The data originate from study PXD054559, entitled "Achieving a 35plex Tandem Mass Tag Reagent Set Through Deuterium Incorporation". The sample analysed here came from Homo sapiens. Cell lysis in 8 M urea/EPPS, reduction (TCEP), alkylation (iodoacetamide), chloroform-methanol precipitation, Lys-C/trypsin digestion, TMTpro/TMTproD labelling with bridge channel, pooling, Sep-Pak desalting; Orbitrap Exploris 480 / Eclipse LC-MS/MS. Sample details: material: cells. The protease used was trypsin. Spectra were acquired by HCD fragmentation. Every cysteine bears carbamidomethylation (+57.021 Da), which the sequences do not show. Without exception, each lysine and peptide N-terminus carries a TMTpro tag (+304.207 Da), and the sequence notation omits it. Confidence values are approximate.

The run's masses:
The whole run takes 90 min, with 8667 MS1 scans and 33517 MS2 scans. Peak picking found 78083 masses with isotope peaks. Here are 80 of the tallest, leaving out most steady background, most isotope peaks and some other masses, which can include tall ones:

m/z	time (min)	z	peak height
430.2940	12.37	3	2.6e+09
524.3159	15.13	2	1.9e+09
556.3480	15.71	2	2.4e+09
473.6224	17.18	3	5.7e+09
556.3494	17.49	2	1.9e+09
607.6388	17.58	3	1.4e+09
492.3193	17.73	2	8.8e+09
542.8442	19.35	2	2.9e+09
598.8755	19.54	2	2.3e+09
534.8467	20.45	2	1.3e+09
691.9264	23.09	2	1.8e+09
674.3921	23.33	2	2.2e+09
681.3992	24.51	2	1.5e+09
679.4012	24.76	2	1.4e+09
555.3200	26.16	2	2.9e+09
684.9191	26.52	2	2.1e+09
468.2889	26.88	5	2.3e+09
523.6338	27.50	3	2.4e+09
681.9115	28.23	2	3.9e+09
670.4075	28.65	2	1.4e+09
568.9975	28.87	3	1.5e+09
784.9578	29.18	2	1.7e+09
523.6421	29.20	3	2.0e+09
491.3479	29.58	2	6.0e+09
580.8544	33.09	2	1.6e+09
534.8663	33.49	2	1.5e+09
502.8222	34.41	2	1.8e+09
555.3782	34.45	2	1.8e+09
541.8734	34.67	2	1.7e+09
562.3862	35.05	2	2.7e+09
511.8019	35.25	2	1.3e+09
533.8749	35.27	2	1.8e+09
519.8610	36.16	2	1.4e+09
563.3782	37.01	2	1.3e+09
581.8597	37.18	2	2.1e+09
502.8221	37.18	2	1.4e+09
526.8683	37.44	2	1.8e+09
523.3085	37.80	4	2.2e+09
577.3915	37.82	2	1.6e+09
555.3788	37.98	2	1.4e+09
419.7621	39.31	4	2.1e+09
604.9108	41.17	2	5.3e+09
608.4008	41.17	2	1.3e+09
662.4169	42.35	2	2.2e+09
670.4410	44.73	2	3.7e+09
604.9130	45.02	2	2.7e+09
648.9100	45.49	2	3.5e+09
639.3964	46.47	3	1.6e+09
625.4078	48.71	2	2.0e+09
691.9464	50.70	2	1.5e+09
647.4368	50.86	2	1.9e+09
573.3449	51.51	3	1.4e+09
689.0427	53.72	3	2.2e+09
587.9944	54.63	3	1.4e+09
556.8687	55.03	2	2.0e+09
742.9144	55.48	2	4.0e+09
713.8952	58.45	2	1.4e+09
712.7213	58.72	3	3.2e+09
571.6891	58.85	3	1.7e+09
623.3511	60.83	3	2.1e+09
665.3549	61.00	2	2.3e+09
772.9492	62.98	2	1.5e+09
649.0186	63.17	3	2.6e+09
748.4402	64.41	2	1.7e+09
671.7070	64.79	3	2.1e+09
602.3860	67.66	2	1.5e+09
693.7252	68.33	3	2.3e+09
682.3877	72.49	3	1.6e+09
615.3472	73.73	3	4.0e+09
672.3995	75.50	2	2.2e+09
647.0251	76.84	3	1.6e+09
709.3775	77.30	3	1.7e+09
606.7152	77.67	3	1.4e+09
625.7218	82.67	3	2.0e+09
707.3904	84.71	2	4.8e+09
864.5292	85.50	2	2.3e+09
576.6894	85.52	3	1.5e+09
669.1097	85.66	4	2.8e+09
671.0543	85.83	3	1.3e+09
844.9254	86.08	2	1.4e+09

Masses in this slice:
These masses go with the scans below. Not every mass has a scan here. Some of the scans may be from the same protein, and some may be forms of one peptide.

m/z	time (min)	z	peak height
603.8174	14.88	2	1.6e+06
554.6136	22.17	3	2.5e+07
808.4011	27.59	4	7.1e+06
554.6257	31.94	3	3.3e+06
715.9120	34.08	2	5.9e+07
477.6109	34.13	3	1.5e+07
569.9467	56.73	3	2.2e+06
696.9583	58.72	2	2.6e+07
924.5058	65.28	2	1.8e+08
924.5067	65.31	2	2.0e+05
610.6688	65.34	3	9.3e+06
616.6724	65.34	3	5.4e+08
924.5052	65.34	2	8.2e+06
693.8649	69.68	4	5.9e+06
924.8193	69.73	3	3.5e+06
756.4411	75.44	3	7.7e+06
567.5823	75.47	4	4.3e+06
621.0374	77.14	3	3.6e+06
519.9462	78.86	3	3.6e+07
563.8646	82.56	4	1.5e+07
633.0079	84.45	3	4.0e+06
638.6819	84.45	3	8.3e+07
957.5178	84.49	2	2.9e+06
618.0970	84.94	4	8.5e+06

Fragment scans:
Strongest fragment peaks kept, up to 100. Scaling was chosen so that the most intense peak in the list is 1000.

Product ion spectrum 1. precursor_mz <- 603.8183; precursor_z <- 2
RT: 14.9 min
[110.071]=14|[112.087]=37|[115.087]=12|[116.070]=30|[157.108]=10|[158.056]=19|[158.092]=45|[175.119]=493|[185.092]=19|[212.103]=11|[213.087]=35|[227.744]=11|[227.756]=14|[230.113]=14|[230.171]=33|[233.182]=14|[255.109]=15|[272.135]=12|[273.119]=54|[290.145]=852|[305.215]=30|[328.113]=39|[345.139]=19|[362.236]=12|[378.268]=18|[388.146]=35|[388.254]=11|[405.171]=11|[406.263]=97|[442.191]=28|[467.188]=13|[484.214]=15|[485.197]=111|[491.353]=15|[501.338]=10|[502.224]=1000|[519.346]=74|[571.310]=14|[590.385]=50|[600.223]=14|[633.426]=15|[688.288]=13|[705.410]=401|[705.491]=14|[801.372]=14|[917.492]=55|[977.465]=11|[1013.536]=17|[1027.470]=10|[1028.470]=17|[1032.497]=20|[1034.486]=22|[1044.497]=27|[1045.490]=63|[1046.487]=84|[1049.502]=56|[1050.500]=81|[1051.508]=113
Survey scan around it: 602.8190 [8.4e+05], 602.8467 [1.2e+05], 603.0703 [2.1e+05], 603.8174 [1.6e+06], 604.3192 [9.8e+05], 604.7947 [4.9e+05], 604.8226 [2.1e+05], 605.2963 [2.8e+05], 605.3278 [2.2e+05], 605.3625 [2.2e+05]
Leading candidate: TIADPDDR, 99%
From: RNA-binding protein RO60 (RO60, P10155)
Annotation: imm R-NH3 at 112.087, y1-H2O at 157.108, y1-NH3 at 158.092, y1 at 175.119, int. DP-CO at 185.092, int. DP at 213.087, y2-H2O at 272.135, y2-NH3 at 273.119, y2 at 290.145, tag ion at 305.215, int. DPD at 328.113, a1 at 378.268, y3-NH3 at 388.146, y3 at 405.171, b1 at 406.263, y4-H2O at 484.214, y4-NH3 at 485.197, a2 at 491.353, b2-H2O at 501.338, y4 at 502.224, b2 at 519.346, b3 at 590.385, y5-NH3 at 600.223, y6 at 688.288, b4 at 705.410, y7 at 801.372, b6 at 917.492

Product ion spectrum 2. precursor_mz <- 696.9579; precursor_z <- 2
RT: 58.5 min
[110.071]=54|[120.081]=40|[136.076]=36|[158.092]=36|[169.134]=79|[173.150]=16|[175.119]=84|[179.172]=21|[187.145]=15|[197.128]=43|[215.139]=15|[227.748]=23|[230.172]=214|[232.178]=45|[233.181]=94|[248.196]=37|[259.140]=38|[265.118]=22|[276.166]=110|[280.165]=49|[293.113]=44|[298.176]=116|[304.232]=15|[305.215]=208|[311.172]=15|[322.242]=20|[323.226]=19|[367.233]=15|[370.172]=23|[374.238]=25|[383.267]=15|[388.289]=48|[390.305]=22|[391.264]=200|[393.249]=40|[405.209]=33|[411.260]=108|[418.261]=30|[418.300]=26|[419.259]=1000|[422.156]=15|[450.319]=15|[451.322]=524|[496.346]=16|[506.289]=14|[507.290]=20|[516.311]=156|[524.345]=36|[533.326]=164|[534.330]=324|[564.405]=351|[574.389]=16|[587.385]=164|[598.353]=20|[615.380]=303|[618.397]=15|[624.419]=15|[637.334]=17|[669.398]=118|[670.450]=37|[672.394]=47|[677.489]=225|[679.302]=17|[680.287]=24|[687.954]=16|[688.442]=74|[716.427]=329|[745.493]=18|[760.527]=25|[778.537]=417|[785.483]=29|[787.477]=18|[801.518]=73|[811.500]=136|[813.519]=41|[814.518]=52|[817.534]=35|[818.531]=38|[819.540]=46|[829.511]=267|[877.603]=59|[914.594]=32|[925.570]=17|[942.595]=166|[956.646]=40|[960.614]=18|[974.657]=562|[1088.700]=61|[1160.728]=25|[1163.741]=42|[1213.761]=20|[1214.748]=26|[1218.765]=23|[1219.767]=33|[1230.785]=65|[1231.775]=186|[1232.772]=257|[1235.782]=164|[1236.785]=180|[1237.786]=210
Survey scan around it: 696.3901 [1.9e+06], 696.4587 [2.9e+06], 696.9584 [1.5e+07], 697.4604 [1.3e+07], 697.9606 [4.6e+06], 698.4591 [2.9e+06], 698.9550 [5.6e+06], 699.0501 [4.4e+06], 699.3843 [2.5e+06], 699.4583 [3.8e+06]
Leading candidate: NPVTLLK, 99%
From: Spindle and kinetochore-associated protein 2 (SKA2, Q8WVK7)
Annotation: int. PV-CO at 169.134, int. TL-CO at 187.145, int. PV at 197.128, int. TL at 215.139, int. PVT-H2O at 280.165, int. PVT at 298.176, tag ion at 305.215, a1 at 391.264, int. PVTL at 411.260, b1 at 419.259, y1 at 451.322, b2 at 516.311, int. PVTLL at 524.345, y2 at 564.405, a3 at 587.385, b3-NH3 at 598.353, b3 at 615.380, y3 at 677.489, precursor-H2O^2+ at 687.954, precursor-NH3^2+ at 688.442, b4 at 716.427, y4-H2O at 760.527, y4 at 778.537, a5 at 801.518, b5-H2O at 811.500, b5 at 829.511, y5 at 877.603, a6 at 914.594, b6-NH3 at 925.570, b6 at 942.595, y6-H2O at 956.646, y6 at 974.657

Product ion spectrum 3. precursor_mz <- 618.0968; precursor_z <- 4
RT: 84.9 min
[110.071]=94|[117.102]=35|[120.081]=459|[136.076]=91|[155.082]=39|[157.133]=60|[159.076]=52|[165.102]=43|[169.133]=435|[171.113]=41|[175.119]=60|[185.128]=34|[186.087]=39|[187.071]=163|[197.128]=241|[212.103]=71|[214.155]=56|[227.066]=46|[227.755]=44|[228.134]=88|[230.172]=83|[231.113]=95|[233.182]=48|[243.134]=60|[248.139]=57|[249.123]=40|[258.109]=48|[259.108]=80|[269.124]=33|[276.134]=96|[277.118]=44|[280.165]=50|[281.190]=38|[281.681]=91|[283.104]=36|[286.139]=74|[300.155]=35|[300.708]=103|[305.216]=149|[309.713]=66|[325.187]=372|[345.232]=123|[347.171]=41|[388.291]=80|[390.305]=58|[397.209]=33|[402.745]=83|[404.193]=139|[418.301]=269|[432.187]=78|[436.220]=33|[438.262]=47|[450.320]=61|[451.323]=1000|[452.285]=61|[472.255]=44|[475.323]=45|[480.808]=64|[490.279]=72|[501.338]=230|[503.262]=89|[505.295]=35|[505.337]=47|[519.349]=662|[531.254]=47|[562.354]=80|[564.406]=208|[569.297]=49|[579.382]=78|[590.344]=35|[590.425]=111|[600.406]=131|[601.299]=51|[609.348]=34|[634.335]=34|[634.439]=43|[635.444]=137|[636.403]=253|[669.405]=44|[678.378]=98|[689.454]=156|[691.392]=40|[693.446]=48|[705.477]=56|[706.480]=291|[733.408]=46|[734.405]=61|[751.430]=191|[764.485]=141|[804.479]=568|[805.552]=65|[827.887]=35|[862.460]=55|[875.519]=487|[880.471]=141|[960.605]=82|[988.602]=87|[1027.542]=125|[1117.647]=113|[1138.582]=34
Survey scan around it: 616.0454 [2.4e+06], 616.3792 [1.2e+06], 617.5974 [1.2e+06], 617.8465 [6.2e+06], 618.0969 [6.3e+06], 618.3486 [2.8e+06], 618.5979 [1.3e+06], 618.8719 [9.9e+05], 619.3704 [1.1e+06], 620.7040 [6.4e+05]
Leading candidate: LTVADALEPVQFEDGQK as its M+1 isotope, 90%
From: cAMP-dependent protein kinase type I-alpha regulatory subunit (PRKAR1A, P10644)
Annotation: imm F at 120.081, int. AL-CO at 157.133, int. AD-CO at 159.076, int. PV-CO at 169.133, int. VA at 171.113, int. AL at 185.128, int. GQ at 186.087, int. AD at 187.071, int. PV at 197.128, int. VQ at 228.134, int. LE at 243.134, int. QF-CO at 248.139, int. FE-CO at 249.123, int. ADA at 258.109, int. FE-H2O at 259.108, int. QF at 276.134, int. FE at 277.118, y2-NH3^2+ at 281.681, int. VAD at 286.139, int. DAL at 300.155, tag ion at 305.216, int. PVQ at 325.187, a1 at 390.305, b1 at 418.301, y1 at 451.323, int. PVQF at 472.255, b2-H2O at 501.338, b2 at 519.349, y2-NH3 at 562.354, y7-H2O^2+ at 569.297, y2 at 579.382, a3 at 590.425, b3-H2O at 600.406, int. PVQFE at 601.299, y3 at 636.403, b4 at 689.454, y4-NH3 at 734.405, y4 at 751.430, b5 at 804.479, y5-H2O at 862.460, b6 at 875.519, y5 at 880.471, a7 at 960.605, b7 at 988.602, y6 at 1027.542, b8 at 1117.647, y7-NH3 at 1138.582

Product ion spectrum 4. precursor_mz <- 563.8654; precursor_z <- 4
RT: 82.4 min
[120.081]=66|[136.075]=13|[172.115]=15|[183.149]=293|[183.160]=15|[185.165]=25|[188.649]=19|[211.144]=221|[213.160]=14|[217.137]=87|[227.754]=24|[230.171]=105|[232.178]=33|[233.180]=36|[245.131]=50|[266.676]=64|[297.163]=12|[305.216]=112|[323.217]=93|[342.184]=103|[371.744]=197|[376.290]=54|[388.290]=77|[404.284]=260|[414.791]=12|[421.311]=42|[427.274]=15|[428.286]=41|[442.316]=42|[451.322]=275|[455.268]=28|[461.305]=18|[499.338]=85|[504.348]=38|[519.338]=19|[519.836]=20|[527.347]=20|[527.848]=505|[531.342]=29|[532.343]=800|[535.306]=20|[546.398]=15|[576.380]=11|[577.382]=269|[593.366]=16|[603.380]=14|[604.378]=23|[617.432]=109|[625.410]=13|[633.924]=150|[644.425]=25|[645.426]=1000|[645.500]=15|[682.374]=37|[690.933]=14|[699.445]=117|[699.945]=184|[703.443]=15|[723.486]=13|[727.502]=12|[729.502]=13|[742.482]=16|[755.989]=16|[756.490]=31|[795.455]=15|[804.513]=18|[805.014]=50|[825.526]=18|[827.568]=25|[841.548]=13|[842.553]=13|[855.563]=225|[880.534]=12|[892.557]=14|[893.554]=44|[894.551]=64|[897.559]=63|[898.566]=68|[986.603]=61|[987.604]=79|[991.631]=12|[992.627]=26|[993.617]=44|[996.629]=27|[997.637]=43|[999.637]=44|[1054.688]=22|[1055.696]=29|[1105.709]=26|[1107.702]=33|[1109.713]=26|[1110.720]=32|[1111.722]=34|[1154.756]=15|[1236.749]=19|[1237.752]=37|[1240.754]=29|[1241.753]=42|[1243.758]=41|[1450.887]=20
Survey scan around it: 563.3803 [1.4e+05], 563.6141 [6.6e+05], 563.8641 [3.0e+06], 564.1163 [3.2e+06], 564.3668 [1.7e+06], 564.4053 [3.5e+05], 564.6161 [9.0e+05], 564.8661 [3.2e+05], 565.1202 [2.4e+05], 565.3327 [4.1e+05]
Leading candidate: VQIPIMLVGNKK, 99%
From: GTP-binding protein Rheb (RHEB, Q15382)
Annotation: int. IP-CO at 183.149, int. LV-CO at 185.165, int. IP at 211.144, int. LV at 213.160, int. IM-CO at 217.137, int. IM at 245.131, tag ion at 305.216, int. PIM at 342.184, a1 at 376.290, b1 at 404.284, y2^2+ at 442.316, y1 at 451.322, int. IPIM at 455.268, y3^2+ at 499.338, a2 at 504.348, y4-NH3^2+ at 519.338, y4-NH3^2+ iso1 at 519.836, y4^2+ at 527.848, b2 at 532.343, y5^2+ at 577.382, int. GNK at 604.378, a3 at 617.432, y6-NH3^2+ at 625.410, y6^2+ at 633.924, b3 at 645.426, y7-NH3^2+ at 690.933, y7^2+ at 699.445, y7^2+ iso1 at 699.945, int. VGNK at 703.443, b4 at 742.482, y8^2+ at 755.989, y9^2+ at 804.513, a5 at 827.568, b5 at 855.563, b11-H2O^2+ at 892.557, b6 at 986.603, y4 at 1054.688, y4 iso1 at 1055.696

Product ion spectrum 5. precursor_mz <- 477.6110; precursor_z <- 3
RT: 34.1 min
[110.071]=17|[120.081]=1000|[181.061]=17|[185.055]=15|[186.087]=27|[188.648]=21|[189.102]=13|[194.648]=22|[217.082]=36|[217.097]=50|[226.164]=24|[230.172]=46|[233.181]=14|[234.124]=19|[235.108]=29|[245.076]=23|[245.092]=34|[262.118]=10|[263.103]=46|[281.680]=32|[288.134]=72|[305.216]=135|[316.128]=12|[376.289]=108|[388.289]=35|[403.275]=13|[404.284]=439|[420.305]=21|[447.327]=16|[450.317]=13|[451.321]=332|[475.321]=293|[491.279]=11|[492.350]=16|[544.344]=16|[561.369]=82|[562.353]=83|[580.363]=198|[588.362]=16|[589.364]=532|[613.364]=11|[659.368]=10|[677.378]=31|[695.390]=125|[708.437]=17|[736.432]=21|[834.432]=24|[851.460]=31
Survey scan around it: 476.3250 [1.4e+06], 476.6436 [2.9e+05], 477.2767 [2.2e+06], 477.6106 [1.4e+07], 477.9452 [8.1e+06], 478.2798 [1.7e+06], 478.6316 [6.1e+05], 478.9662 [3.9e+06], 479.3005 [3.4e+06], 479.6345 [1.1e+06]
Leading candidate: VASMASEK, 95%
From: Ovalbumin (SERPINB14, P01012, Gallus gallus), a common contaminant
Annotation: y1^2+ at 226.164, y2-H2O^2+ at 281.680, tag ion at 305.216, a1 at 376.289, b1 at 404.284, a2 at 447.327, y1 at 451.321, b2 at 475.321, b3-H2O at 544.344, b3 at 562.353, y2 at 580.363, b6 at 851.460

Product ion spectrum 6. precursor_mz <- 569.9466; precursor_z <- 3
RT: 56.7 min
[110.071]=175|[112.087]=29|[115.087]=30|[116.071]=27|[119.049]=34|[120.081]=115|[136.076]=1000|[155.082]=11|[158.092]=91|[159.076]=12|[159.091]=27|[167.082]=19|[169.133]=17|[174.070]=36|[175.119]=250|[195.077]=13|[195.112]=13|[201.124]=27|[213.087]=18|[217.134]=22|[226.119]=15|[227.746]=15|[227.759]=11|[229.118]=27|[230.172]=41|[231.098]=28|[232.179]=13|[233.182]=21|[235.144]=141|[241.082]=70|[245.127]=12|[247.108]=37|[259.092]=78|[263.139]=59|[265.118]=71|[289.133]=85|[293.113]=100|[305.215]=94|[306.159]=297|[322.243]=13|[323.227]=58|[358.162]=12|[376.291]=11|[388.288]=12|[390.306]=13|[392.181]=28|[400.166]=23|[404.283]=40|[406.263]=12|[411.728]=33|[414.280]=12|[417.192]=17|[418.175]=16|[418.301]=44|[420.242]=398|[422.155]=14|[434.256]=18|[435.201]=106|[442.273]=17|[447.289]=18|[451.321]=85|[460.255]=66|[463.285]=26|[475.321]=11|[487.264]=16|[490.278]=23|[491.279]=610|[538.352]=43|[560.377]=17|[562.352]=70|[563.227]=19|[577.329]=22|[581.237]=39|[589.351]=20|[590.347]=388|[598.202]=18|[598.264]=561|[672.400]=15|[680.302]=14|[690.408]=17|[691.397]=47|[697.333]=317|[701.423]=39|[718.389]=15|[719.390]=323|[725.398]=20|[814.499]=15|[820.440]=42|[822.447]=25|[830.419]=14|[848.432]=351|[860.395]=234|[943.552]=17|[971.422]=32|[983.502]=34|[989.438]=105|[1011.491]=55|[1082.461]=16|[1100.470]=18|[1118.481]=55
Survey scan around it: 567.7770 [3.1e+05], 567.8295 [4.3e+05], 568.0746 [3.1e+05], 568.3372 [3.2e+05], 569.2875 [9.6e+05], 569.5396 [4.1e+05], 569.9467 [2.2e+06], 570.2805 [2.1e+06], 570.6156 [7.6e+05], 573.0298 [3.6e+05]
Leading candidate: N(+0.98)AVEEYVYEMR, 99%
From: Heat shock 70 kDa protein 4 (HSPA4, P34932)
Annotation: imm R-NH3 at 112.087, imm Y at 136.076, y1-NH3 at 158.092, y1 at 175.119, int. VE-CO at 201.124, int. VE at 229.118, int. EE-CO at 231.098, int. YV-CO at 235.144, int. EE-H2O at 241.082, int. EE at 259.092, int. YV at 263.139, int. EY-CO at 265.118, y2-NH3 at 289.133, int. EY at 293.113, tag ion at 305.215, y2 at 306.159, int. VEE at 358.162, int. EYV at 392.181, y3-H2O at 417.192, y3-NH3 at 418.175, b1 at 420.242, int. EEY at 422.155, y3 at 435.201, a2 at 463.285, b2 at 491.279, a3 at 562.352, y4-NH3 at 581.237, b3 at 590.347, y4 at 598.264, y5-NH3 at 680.302, a4 at 691.397, y5 at 697.333, b4 at 719.390, a5 at 820.440, b5-H2O at 830.419, b5 at 848.432, y6 at 860.395, y7-H2O at 971.422, a6 at 983.502, y7 at 989.438, b6 at 1011.491, y8-H2O at 1100.470, y8 at 1118.481

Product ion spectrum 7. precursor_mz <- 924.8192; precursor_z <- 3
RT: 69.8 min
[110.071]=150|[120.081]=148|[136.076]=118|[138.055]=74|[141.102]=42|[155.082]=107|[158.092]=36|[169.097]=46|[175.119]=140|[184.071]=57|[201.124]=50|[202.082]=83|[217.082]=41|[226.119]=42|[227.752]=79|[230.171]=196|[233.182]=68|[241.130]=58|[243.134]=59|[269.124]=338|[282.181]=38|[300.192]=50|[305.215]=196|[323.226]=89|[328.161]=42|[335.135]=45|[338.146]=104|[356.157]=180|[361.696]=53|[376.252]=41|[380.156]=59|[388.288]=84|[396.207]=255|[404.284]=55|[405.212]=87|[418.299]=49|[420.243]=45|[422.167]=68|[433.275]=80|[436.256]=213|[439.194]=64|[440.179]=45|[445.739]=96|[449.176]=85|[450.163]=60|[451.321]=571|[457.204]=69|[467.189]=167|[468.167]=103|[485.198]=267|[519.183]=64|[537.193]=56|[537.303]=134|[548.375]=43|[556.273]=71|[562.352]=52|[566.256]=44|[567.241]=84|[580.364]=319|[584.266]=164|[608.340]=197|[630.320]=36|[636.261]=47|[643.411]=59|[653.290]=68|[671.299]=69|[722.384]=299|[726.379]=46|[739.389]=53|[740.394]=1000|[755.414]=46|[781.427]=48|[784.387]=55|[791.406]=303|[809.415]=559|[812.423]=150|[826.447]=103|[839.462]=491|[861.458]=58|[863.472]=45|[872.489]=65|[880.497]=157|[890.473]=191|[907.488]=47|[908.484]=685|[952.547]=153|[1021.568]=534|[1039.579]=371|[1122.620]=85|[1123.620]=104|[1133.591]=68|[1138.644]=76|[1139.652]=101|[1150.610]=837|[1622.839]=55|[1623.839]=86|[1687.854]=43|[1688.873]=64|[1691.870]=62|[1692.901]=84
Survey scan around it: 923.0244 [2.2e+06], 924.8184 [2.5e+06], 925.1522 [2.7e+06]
Leading candidate: MTANSVLEPGNSEVSLVCEK, 99%
From: RNA-binding protein RO60 (RO60, P10155)
Annotation: int. PG at 155.082, int. NS-H2O at 184.071, int. SL at 201.124, int. NS at 202.082, int. SE at 217.082, int. LE at 243.134, int. PGN at 269.124, int. SVL-H2O at 282.181, int. SVL at 300.192, tag ion at 305.215, int. PGNS at 356.157, y3-H2O^2+ at 361.696, b1 at 436.256, y1 at 451.321, int. PGNSE at 485.198, b2 at 537.303, y2-H2O at 562.352, y2 at 580.364, int. PGNSEV at 584.266, b3 at 608.340, b4 at 722.384, y10-NH3^2+ at 726.379, y3 at 740.394, b5-H2O at 791.406, b5 at 809.415, y4 at 839.462, b6-H2O at 890.473, b6 at 908.484, y5 at 952.547, b7 at 1021.568, y6 at 1039.579, a8 at 1122.620, a8 iso1 at 1123.620, b8-NH3 at 1133.591, y7 at 1138.644, y7 iso1 at 1139.652, b8 at 1150.610, y12 at 1622.839, y12 iso1 at 1623.839

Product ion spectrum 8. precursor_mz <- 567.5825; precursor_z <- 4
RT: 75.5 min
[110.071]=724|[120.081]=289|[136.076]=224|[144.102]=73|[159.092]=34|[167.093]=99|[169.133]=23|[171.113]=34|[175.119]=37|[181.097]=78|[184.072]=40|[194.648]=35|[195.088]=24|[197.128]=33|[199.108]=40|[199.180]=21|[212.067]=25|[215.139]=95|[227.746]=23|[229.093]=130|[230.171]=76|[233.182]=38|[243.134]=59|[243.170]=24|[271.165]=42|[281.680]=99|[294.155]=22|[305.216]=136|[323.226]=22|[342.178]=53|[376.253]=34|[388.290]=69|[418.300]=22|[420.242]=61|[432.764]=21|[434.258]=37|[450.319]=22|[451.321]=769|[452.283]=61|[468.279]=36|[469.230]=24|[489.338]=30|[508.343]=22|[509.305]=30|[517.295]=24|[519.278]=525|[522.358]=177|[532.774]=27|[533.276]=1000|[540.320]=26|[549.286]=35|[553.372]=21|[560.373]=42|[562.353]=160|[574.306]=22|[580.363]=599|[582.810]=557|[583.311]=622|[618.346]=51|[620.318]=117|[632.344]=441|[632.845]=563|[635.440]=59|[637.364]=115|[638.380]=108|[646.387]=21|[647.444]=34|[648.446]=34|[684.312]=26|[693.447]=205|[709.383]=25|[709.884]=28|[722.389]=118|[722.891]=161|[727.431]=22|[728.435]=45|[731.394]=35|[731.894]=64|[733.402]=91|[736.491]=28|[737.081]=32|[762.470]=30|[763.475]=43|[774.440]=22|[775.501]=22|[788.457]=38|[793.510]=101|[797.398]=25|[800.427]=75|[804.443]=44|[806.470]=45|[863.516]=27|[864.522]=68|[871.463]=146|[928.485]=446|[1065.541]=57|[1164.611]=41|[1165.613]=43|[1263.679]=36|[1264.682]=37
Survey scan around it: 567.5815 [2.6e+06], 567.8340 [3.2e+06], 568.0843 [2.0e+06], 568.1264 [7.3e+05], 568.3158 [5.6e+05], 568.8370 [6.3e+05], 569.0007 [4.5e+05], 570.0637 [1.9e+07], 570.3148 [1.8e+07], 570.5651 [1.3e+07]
Leading candidate: FGQYAGHVVPTILEK, 99%
From: Cytoskeleton-associated protein 5 (CKAP5, Q14008)
Annotation: imm H at 110.071, imm F at 120.081, imm Y at 136.076, int. GH-CO at 167.093, int. VP-CO at 169.133, int. PT-CO at 171.113, int. PT-H2O at 181.097, int. GH at 195.088, int. VP at 197.128, int. PT at 199.108, int. TI at 215.139, int. LE at 243.134, y2-H2O^2+ at 281.680, int. GHV at 294.155, tag ion at 305.216, y1 at 451.321, b1 at 452.283, b2 at 509.305, b7^2+ at 533.276, y2-H2O at 562.353, y2 at 580.363, b8^2+ at 582.810, b8^2+ iso1 at 583.311, b9^2+ at 632.344, b9^2+ iso1 at 632.845, b3 at 637.364, y3 at 693.447, b11-H2O^2+ at 722.389, b11-H2O^2+ iso1 at 722.891, b11^2+ at 731.394, b4 at 800.427, b5 at 871.463, b6 at 928.485, b7 at 1065.541, b8 at 1164.611, b8 iso1 at 1165.613, b9 at 1263.679, b9 iso1 at 1264.682

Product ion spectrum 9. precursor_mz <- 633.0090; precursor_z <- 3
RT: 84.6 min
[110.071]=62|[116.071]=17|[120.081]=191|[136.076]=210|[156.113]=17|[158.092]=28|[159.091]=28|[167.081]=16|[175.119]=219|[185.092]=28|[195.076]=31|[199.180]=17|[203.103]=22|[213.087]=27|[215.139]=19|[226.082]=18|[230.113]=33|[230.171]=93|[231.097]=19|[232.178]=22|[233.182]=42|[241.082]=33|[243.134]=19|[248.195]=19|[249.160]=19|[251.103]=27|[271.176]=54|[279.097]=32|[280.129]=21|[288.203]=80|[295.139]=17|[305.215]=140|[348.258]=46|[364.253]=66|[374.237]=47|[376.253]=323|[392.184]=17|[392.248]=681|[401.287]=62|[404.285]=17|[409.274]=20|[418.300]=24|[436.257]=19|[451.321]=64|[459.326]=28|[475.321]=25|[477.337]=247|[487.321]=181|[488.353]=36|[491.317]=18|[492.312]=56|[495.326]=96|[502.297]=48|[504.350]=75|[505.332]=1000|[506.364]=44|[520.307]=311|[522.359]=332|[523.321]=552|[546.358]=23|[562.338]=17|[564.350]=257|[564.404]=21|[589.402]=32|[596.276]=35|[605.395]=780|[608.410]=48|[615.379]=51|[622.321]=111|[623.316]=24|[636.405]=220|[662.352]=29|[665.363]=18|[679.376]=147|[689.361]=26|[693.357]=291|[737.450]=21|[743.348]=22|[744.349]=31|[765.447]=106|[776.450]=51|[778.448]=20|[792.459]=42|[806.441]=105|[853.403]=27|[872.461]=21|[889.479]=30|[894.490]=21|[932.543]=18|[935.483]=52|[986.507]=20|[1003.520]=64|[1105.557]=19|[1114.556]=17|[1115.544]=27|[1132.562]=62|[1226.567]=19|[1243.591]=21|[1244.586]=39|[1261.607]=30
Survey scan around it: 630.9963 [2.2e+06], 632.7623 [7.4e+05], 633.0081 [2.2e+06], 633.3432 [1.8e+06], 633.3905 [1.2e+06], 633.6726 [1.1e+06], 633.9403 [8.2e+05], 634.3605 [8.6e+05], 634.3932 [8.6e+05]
Leading candidate: AFLEENN(-17.03)LDYIIR, 60%; AFLEEN(-17.03)NLDYIIR, 15%; other, 25%
The doubt is over which residue is modified.
From: Serine/threonine-protein phosphatase 5 (PPP5C, P53041), if the peptide is right
Annotation under the best match: imm F at 120.081, imm Y at 136.076, y1-NH3 at 158.092, y1 at 175.119, y2-NH3 at 271.176, y2 at 288.203, tag ion at 305.215, a1 at 348.258, b1 at 376.253, int. LDY at 392.184, y3 at 401.287, a2 at 495.326, b2 at 523.321, y4 at 564.350, a3 at 608.410, b3 at 636.405, y5-NH3 at 662.352, y5 at 679.376, a4 at 737.450, b4 at 765.447, y6 at 792.459, y7 at 889.479, b5 at 894.490, y8 at 1003.520, b7 at 1105.557, y9-H2O at 1114.556, y9-NH3 at 1115.544, y9 at 1132.562, y10-H2O at 1243.591, y10-NH3 at 1244.586, y10 at 1261.607

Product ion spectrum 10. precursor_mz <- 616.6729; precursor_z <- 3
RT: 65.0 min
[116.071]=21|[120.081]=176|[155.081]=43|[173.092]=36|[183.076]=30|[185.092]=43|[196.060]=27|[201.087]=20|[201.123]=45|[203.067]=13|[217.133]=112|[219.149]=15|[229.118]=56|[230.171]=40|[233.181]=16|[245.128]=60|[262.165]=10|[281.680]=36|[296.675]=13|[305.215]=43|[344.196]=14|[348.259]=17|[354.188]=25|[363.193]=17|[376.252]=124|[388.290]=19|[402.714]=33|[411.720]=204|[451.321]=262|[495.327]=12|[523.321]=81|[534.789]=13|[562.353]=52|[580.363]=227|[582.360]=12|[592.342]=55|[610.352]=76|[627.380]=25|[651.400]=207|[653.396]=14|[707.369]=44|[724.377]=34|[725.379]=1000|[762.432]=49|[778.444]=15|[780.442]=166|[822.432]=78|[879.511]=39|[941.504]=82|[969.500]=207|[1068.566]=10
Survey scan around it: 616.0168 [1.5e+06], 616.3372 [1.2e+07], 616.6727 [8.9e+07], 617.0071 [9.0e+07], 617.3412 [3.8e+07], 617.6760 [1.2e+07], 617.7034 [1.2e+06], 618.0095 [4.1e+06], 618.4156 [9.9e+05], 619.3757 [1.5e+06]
Leading candidate: AFSDPFVEAEK, 99%
From: Heat shock 70 kDa protein 4 (HSPA4, P34932)
Annotation: imm F at 120.081, int. EA-CO at 173.092, int. EA-H2O at 183.076, int. EA at 201.087, int. VE-CO at 201.123, int. SD at 203.067, int. PF-CO at 217.133, int. VE at 229.118, int. PF at 245.128, y2-H2O^2+ at 281.680, tag ion at 305.215, int. PFV at 344.196, a1 at 348.259, b1 at 376.252, y1 at 451.321, a2 at 495.327, b2 at 523.321, y2-H2O at 562.353, y2 at 580.363, a3 at 582.360, b3-H2O at 592.342, b3 at 610.352, y3 at 651.400, b4-H2O at 707.369, b4 at 725.379, y4-H2O at 762.432, y4 at 780.442, b5 at 822.432, y5 at 879.511, a6 at 941.504, b6 at 969.500, b7 at 1068.566

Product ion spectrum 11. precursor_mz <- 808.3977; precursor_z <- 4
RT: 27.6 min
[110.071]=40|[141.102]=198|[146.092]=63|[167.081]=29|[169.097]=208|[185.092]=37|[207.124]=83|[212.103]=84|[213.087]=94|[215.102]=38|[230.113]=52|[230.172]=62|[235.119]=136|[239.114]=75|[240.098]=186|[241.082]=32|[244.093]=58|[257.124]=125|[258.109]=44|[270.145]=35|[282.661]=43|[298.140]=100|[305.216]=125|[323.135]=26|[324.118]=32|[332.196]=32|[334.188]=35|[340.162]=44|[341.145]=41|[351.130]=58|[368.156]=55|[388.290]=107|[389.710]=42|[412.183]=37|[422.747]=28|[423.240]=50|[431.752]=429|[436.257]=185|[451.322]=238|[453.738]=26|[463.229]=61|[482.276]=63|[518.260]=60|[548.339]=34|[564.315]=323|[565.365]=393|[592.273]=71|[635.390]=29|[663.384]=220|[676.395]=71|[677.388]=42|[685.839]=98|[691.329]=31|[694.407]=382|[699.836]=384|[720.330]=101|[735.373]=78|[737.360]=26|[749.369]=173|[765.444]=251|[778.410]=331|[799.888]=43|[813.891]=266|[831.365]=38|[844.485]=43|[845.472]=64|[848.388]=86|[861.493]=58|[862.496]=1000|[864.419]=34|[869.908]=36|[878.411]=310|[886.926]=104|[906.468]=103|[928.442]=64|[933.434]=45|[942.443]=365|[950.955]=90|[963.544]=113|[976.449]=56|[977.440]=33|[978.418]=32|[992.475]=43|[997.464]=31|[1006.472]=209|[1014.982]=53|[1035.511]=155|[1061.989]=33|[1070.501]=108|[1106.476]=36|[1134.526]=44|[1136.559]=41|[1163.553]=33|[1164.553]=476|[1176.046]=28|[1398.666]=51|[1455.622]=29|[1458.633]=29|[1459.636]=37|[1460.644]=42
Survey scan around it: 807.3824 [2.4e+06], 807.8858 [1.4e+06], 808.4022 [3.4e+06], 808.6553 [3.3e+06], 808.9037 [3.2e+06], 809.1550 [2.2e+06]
Leading candidate: MQVDQEEPHVEEQQQQTPAENK, 90%
From: Heat shock 70 kDa protein 4 (HSPA4, P34932)
Annotation: imm H at 110.071, int. PA-CO at 141.102, int. PA at 169.097, int. PH-CO at 207.124, int. QT-H2O at 212.103, int. VD at 215.102, int. QT at 230.113, int. PH at 235.119, int. QE-H2O at 240.098, int. DQ at 244.093, int. QQ at 257.124, int. QE at 258.109, int. TPA at 270.145, int. PAE at 298.140, tag ion at 305.216, int. PHV at 334.188, int. PAEN at 412.183, y5-H2O^2+ at 422.747, y5-NH3^2+ at 423.240, y5^2+ at 431.752, b1 at 436.257, y1 at 451.322, int. EPHV at 463.229, y6^2+ at 482.276, y2-NH3 at 548.339, b2 at 564.315, y2 at 565.365, int. PHVEE at 592.273, a3 at 635.390, b3 at 663.384, y3-H2O at 676.395, b9-NH3^2+ at 691.329, y3 at 694.407, b9^2+ at 699.836, int. PHVEEQ at 720.330, b10^2+ at 749.369, y4 at 765.444, b4 at 778.410, b11^2+ at 813.891, y5-H2O at 844.485, y5-NH3 at 845.472, y5 at 862.496, b12-NH3^2+ at 869.908, b12^2+ at 878.411, b5 at 906.468, b13-H2O^2+ at 933.434, b13^2+ at 942.443, y6 at 963.544, b14-H2O^2+ at 997.464, b14^2+ at 1006.472, b6 at 1035.511, b15-NH3^2+ at 1061.989, b15^2+ at 1070.501, b16^2+ at 1134.526, a7 at 1136.559, b7 at 1164.553, b17-H2O^2+ at 1176.046, b9 at 1398.666

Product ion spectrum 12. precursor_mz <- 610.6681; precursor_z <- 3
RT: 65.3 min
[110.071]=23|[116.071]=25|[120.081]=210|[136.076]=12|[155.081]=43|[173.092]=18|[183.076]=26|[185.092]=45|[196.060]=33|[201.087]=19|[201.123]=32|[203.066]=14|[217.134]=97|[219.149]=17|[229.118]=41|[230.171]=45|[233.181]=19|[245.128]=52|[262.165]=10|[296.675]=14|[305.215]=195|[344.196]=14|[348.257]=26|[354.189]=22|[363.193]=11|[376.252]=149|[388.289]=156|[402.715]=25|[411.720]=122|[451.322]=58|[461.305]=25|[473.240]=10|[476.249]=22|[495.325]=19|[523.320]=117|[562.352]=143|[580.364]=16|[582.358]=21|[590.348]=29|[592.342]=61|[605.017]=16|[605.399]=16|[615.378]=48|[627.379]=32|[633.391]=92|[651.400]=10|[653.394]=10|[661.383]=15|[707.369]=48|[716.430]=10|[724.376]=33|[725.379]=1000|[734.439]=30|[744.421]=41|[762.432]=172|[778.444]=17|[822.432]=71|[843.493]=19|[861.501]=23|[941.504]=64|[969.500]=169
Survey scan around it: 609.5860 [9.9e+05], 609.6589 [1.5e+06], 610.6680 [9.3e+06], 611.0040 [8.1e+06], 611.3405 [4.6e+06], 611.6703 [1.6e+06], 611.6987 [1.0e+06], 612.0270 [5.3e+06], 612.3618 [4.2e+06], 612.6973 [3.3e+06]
Leading candidate: unidentified

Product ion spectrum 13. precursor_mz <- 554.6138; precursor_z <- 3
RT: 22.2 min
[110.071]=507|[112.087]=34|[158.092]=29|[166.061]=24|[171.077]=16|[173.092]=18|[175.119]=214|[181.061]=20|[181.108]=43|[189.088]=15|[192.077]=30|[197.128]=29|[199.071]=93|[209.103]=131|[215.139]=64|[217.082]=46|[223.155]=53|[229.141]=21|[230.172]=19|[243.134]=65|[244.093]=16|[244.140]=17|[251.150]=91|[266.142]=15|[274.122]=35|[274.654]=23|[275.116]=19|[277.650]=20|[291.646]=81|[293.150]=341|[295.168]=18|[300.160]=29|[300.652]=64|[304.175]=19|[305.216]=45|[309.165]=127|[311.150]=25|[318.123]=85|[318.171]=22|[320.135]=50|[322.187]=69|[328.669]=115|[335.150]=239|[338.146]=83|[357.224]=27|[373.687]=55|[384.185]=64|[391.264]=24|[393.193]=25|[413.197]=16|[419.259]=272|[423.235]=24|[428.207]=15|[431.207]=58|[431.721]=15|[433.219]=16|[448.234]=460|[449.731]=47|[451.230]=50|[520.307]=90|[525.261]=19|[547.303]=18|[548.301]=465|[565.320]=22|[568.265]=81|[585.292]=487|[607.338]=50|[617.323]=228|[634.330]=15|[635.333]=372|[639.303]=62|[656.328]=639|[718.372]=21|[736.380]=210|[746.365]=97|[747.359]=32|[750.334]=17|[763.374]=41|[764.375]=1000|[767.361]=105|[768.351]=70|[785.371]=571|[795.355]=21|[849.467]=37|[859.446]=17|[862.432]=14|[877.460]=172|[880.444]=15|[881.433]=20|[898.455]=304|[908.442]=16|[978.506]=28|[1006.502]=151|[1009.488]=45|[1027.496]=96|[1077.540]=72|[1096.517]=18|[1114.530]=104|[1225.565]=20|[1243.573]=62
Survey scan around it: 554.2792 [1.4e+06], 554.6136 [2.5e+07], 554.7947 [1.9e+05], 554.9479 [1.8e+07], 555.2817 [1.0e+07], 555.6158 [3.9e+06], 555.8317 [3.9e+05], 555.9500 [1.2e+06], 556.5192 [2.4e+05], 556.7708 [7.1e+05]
Leading candidate: NESELEAHLCR, 99%
From: Cytoskeleton-associated protein 5 (CKAP5, Q14008)
Annotation: imm H at 110.071, imm R-NH3 at 112.087, y1-NH3 at 158.092, y1 at 175.119, int. AH-CO at 181.108, int. ES-CO at 189.088, int. ES-H2O at 199.071, int. AH at 209.103, int. EL-CO at 215.139, int. ES at 217.082, int. HL-CO at 223.155, int. EL at 243.134, int. EL iso1 at 244.140, int. HL at 251.150, int. LC at 274.122, y4^2+ at 293.150, tag ion at 305.216, y2-NH3 at 318.123, int. EAH-H2O at 320.135, int. AHL at 322.187, y5^2+ at 328.669, y2 at 335.150, int. EAH at 338.146, y6-H2O^2+ at 384.185, a1 at 391.264, y6^2+ at 393.193, b1 at 419.259, y3-NH3 at 431.207, y3 at 448.234, y7^2+ at 449.731, int. LEAH at 451.230, a2 at 520.307, b2 at 548.301, y4-NH3 at 568.265, y4 at 585.292, a3 at 607.338, b3-H2O at 617.323, b3 at 635.333, y5-NH3 at 639.303, y5 at 656.328, a4 at 736.380, b4-H2O at 746.365, b4 at 764.375, y6-H2O at 767.361, y6-NH3 at 768.351, y6 at 785.371, a5 at 849.467, b5-H2O at 859.446, b5 at 877.460, y7-H2O at 880.444, y7-NH3 at 881.433, y7 at 898.455, a6 at 978.506, b6 at 1006.502, y8-H2O at 1009.488, y8 at 1027.496, b7 at 1077.540, y9-H2O at 1096.517, y9 at 1114.530, y10-H2O at 1225.565, y10 at 1243.573

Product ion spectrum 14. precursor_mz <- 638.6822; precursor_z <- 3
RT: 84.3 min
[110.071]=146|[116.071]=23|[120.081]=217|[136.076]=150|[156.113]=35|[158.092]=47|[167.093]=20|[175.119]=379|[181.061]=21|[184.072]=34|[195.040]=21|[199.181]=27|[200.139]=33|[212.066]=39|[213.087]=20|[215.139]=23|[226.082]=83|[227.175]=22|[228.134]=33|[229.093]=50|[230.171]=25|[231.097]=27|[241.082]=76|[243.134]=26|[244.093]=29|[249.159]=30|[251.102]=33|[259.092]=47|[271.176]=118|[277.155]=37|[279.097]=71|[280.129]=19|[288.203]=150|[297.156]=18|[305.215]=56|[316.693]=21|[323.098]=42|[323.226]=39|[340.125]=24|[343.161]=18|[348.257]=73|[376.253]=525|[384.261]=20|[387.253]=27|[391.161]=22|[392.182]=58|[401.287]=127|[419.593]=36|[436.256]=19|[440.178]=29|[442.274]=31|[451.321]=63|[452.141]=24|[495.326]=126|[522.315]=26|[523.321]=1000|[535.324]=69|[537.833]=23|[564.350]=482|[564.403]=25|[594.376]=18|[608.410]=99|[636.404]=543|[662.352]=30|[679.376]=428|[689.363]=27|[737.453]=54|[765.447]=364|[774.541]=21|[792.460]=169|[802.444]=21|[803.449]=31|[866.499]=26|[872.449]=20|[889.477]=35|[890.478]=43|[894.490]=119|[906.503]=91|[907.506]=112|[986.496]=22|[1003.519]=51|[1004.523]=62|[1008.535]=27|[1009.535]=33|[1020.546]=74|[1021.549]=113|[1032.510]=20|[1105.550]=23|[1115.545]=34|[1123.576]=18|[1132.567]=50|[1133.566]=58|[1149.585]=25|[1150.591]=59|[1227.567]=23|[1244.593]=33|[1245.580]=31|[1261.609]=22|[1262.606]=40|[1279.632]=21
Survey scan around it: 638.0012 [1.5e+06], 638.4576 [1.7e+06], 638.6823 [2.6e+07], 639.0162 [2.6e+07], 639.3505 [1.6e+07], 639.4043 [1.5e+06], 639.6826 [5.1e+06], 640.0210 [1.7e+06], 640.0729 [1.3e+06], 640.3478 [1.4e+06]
Leading candidate: AFLEENNLDYIIR, 99%
From: Serine/threonine-protein phosphatase 5 (PPP5C, P53041)
Annotation: imm F at 120.081, imm Y at 136.076, y1-NH3 at 158.092, y1 at 175.119, int. II-CO at 199.181, int. NL-CO at 200.139, int. LE-CO at 215.139, int. EN-H2O at 226.082, int. II at 227.175, int. NL at 228.134, int. NN at 229.093, int. EE-CO at 231.097, int. EE-H2O at 241.082, int. LE at 243.134, int. EN at 244.093, int. YI-CO at 249.159, int. DY-CO at 251.102, int. EE at 259.092, y2-NH3 at 271.176, int. YI at 277.155, int. DY at 279.097, y2 at 288.203, tag ion at 305.215, int. NLD at 343.161, a1 at 348.257, b1 at 376.253, y3-NH3 at 384.261, int. LDY at 392.182, y3 at 401.287, a2 at 495.326, b2 at 523.321, y4 at 564.350, a3 at 608.410, b3 at 636.404, y5-NH3 at 662.352, y5 at 679.376, a4 at 737.453, b4 at 765.447, y6 at 792.460, a5 at 866.499, y7-NH3 at 889.477, b5 at 894.490, y7 at 906.503, y8-NH3 at 1003.519, y8-NH3 iso1 at 1004.523, b6 at 1008.535, b6 iso1 at 1009.535, y8 at 1020.546, b7-NH3 at 1105.550, y9-NH3 at 1132.567, y9-NH3 iso1 at 1133.566, y9 at 1149.585, y10-NH3 at 1261.609

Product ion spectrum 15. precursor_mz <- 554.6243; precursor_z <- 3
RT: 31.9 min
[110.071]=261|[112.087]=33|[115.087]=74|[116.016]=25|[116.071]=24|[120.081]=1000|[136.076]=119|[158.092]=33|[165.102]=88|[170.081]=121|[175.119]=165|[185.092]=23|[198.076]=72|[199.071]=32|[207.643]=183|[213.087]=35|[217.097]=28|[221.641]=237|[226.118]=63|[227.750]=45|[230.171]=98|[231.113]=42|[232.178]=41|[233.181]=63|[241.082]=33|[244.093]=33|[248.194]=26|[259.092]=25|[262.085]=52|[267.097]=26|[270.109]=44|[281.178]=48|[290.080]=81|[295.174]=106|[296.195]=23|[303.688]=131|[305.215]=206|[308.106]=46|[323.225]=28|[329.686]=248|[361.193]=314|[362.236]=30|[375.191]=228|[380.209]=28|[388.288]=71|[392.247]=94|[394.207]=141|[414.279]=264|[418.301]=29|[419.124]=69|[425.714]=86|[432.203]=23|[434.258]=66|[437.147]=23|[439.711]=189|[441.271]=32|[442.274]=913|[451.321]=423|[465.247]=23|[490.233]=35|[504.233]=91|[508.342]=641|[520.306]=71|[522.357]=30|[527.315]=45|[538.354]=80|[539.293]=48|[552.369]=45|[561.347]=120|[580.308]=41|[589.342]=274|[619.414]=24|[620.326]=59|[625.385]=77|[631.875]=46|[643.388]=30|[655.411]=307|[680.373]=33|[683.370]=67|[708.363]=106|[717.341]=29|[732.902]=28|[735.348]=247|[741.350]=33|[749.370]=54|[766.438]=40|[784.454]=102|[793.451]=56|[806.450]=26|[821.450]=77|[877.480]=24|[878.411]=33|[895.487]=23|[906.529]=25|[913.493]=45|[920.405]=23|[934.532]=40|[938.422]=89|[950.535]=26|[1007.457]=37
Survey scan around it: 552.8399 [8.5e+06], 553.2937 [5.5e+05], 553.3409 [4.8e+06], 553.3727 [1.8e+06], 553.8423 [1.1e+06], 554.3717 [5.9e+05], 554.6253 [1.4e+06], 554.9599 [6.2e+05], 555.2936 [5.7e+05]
Leading candidate: HFCEEFGK, 99%
From: Heat shock 70 kDa protein 4 (HSPA4, P34932)
Annotation: imm H at 110.071, imm F at 120.081, b1^2+ at 221.641, int. EE-H2O at 241.082, int. EE at 259.092, int. CE-CO at 262.085, int. CE at 290.080, b2^2+ at 295.174, tag ion at 305.215, int. FC at 308.106, b3^2+ at 375.191, a1 at 414.279, int. CEE at 419.124, int. FCE at 437.147, b4^2+ at 439.711, b1 at 442.274, y1 at 451.321, b5^2+ at 504.233, y2 at 508.342, a2 at 561.347, b2 at 589.342, y3 at 655.411, b3 at 749.370, y4-H2O at 766.438, y4 at 784.454, b4 at 878.411, y5-H2O at 895.487, y5 at 913.493, b5 at 1007.457

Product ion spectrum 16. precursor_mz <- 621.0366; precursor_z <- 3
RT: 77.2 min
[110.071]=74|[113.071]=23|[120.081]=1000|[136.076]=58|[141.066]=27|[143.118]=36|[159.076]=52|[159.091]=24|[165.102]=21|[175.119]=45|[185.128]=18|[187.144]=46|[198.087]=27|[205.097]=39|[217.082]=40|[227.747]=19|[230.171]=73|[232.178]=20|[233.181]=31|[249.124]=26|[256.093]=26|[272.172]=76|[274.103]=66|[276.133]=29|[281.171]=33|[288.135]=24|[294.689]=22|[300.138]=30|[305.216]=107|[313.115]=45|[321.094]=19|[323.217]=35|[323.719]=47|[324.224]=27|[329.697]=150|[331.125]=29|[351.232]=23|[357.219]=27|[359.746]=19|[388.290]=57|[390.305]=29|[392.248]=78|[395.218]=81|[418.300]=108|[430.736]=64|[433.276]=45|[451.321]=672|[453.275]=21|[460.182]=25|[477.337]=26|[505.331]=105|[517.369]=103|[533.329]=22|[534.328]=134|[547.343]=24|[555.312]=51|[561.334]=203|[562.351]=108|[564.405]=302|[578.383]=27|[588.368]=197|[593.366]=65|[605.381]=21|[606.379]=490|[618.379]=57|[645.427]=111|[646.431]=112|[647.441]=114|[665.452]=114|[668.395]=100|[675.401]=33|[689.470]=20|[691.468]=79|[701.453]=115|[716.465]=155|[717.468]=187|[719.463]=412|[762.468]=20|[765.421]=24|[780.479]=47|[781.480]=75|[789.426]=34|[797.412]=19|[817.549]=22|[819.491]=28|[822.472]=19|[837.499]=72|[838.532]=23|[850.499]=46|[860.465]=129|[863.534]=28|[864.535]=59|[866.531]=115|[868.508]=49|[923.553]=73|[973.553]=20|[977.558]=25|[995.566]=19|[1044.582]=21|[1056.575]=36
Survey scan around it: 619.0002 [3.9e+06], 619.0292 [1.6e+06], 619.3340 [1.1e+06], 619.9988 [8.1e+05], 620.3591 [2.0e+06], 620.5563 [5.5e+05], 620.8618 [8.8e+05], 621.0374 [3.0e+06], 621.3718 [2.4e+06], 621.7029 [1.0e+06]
Leading candidate: SLTIFGTGDTLK, 99%
From: UPF0415 protein C7orf25 (C7orf25, Q9BPX7)
Annotation: imm F at 120.081, int. GT-H2O at 141.066, int. GT at 159.076, int. FG at 205.097, int. DT at 217.082, int. TGD-H2O at 256.093, int. TGD at 274.103, tag ion at 305.216, y3-H2O^2+ at 324.224, int. GTGD at 331.125, b1 at 392.248, y1 at 451.321, a2 at 477.337, b2 at 505.331, y2 at 564.405, a3 at 578.383, b3-H2O at 588.368, b3 at 606.379, y3-H2O at 647.441, y3 at 665.452, a4 at 691.468, b4-H2O at 701.453, b4 at 719.463, y4-H2O at 762.468, y4 at 780.479, y5-H2O at 819.491, y5 at 837.499, a5 at 838.532, b5 at 866.531, b6 at 923.553, y7-H2O at 977.558, y7 at 995.566

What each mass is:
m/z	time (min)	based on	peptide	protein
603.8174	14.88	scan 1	TIADPDDR	RO60
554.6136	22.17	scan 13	NESELEAHLCR	CKAP5
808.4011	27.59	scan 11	MQVDQEEPHVEEQQQQTPAENK	HSPA4
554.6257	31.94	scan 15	HFCEEFGK	HSPA4
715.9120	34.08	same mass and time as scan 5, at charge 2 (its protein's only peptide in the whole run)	VASMASEK	SERPINB14 of Gallus gallus, a contaminant (rests on one peptide)
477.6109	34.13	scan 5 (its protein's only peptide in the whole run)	VASMASEK	SERPINB14 of Gallus gallus, a contaminant (rests on one peptide)
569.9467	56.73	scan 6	N(+0.98)AVEEYVYEMR	HSPA4
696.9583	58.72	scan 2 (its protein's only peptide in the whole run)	NPVTLLK	SKA2 (rests on one peptide)
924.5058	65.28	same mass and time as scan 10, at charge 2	AFSDPFVEAEK	HSPA4
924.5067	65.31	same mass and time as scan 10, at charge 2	AFSDPFVEAEK	HSPA4
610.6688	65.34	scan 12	unassigned	-
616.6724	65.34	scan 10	AFSDPFVEAEK	HSPA4
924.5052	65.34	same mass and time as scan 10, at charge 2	AFSDPFVEAEK	HSPA4
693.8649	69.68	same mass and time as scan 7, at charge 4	MTANSVLEPGNSEVSLVCEK	RO60
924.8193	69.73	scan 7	MTANSVLEPGNSEVSLVCEK	RO60
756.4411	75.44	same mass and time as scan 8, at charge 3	FGQYAGHVVPTILEK	CKAP5
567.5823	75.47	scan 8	FGQYAGHVVPTILEK	CKAP5
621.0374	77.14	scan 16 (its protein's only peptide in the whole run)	SLTIFGTGDTLK	C7orf25 (rests on one peptide)
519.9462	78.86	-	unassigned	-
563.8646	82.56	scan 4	VQIPIMLVGNKK	RHEB
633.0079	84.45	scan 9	AFLEENN(-17.03)LDYIIR (uncertain)	PPP5C, if the peptide is right
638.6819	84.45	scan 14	AFLEENNLDYIIR	PPP5C
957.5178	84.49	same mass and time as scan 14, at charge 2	AFLEENNLDYIIR	PPP5C
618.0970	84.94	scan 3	LTVADALEPVQFEDGQK as its M+1 isotope	PRKAR1A

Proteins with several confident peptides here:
- Scans 1 and 7: 2 peptides of RNA-binding protein RO60 (RO60, P10155). These scans cover residues 288-307 and 507-514 of its 538 residues.
- Scans 6, 10, 11 and 15: 4 peptides of Heat shock 70 kDa protein 4 (HSPA4, P34932). These scans cover residues 74-84, 243-250, 522-543 and 619-629 of its 840 residues.
- Scans 8 and 13: 2 peptides of Cytoskeleton-associated protein 5 (CKAP5, Q14008). These scans cover residues 355-369 and 1786-1796 of its 2032 residues.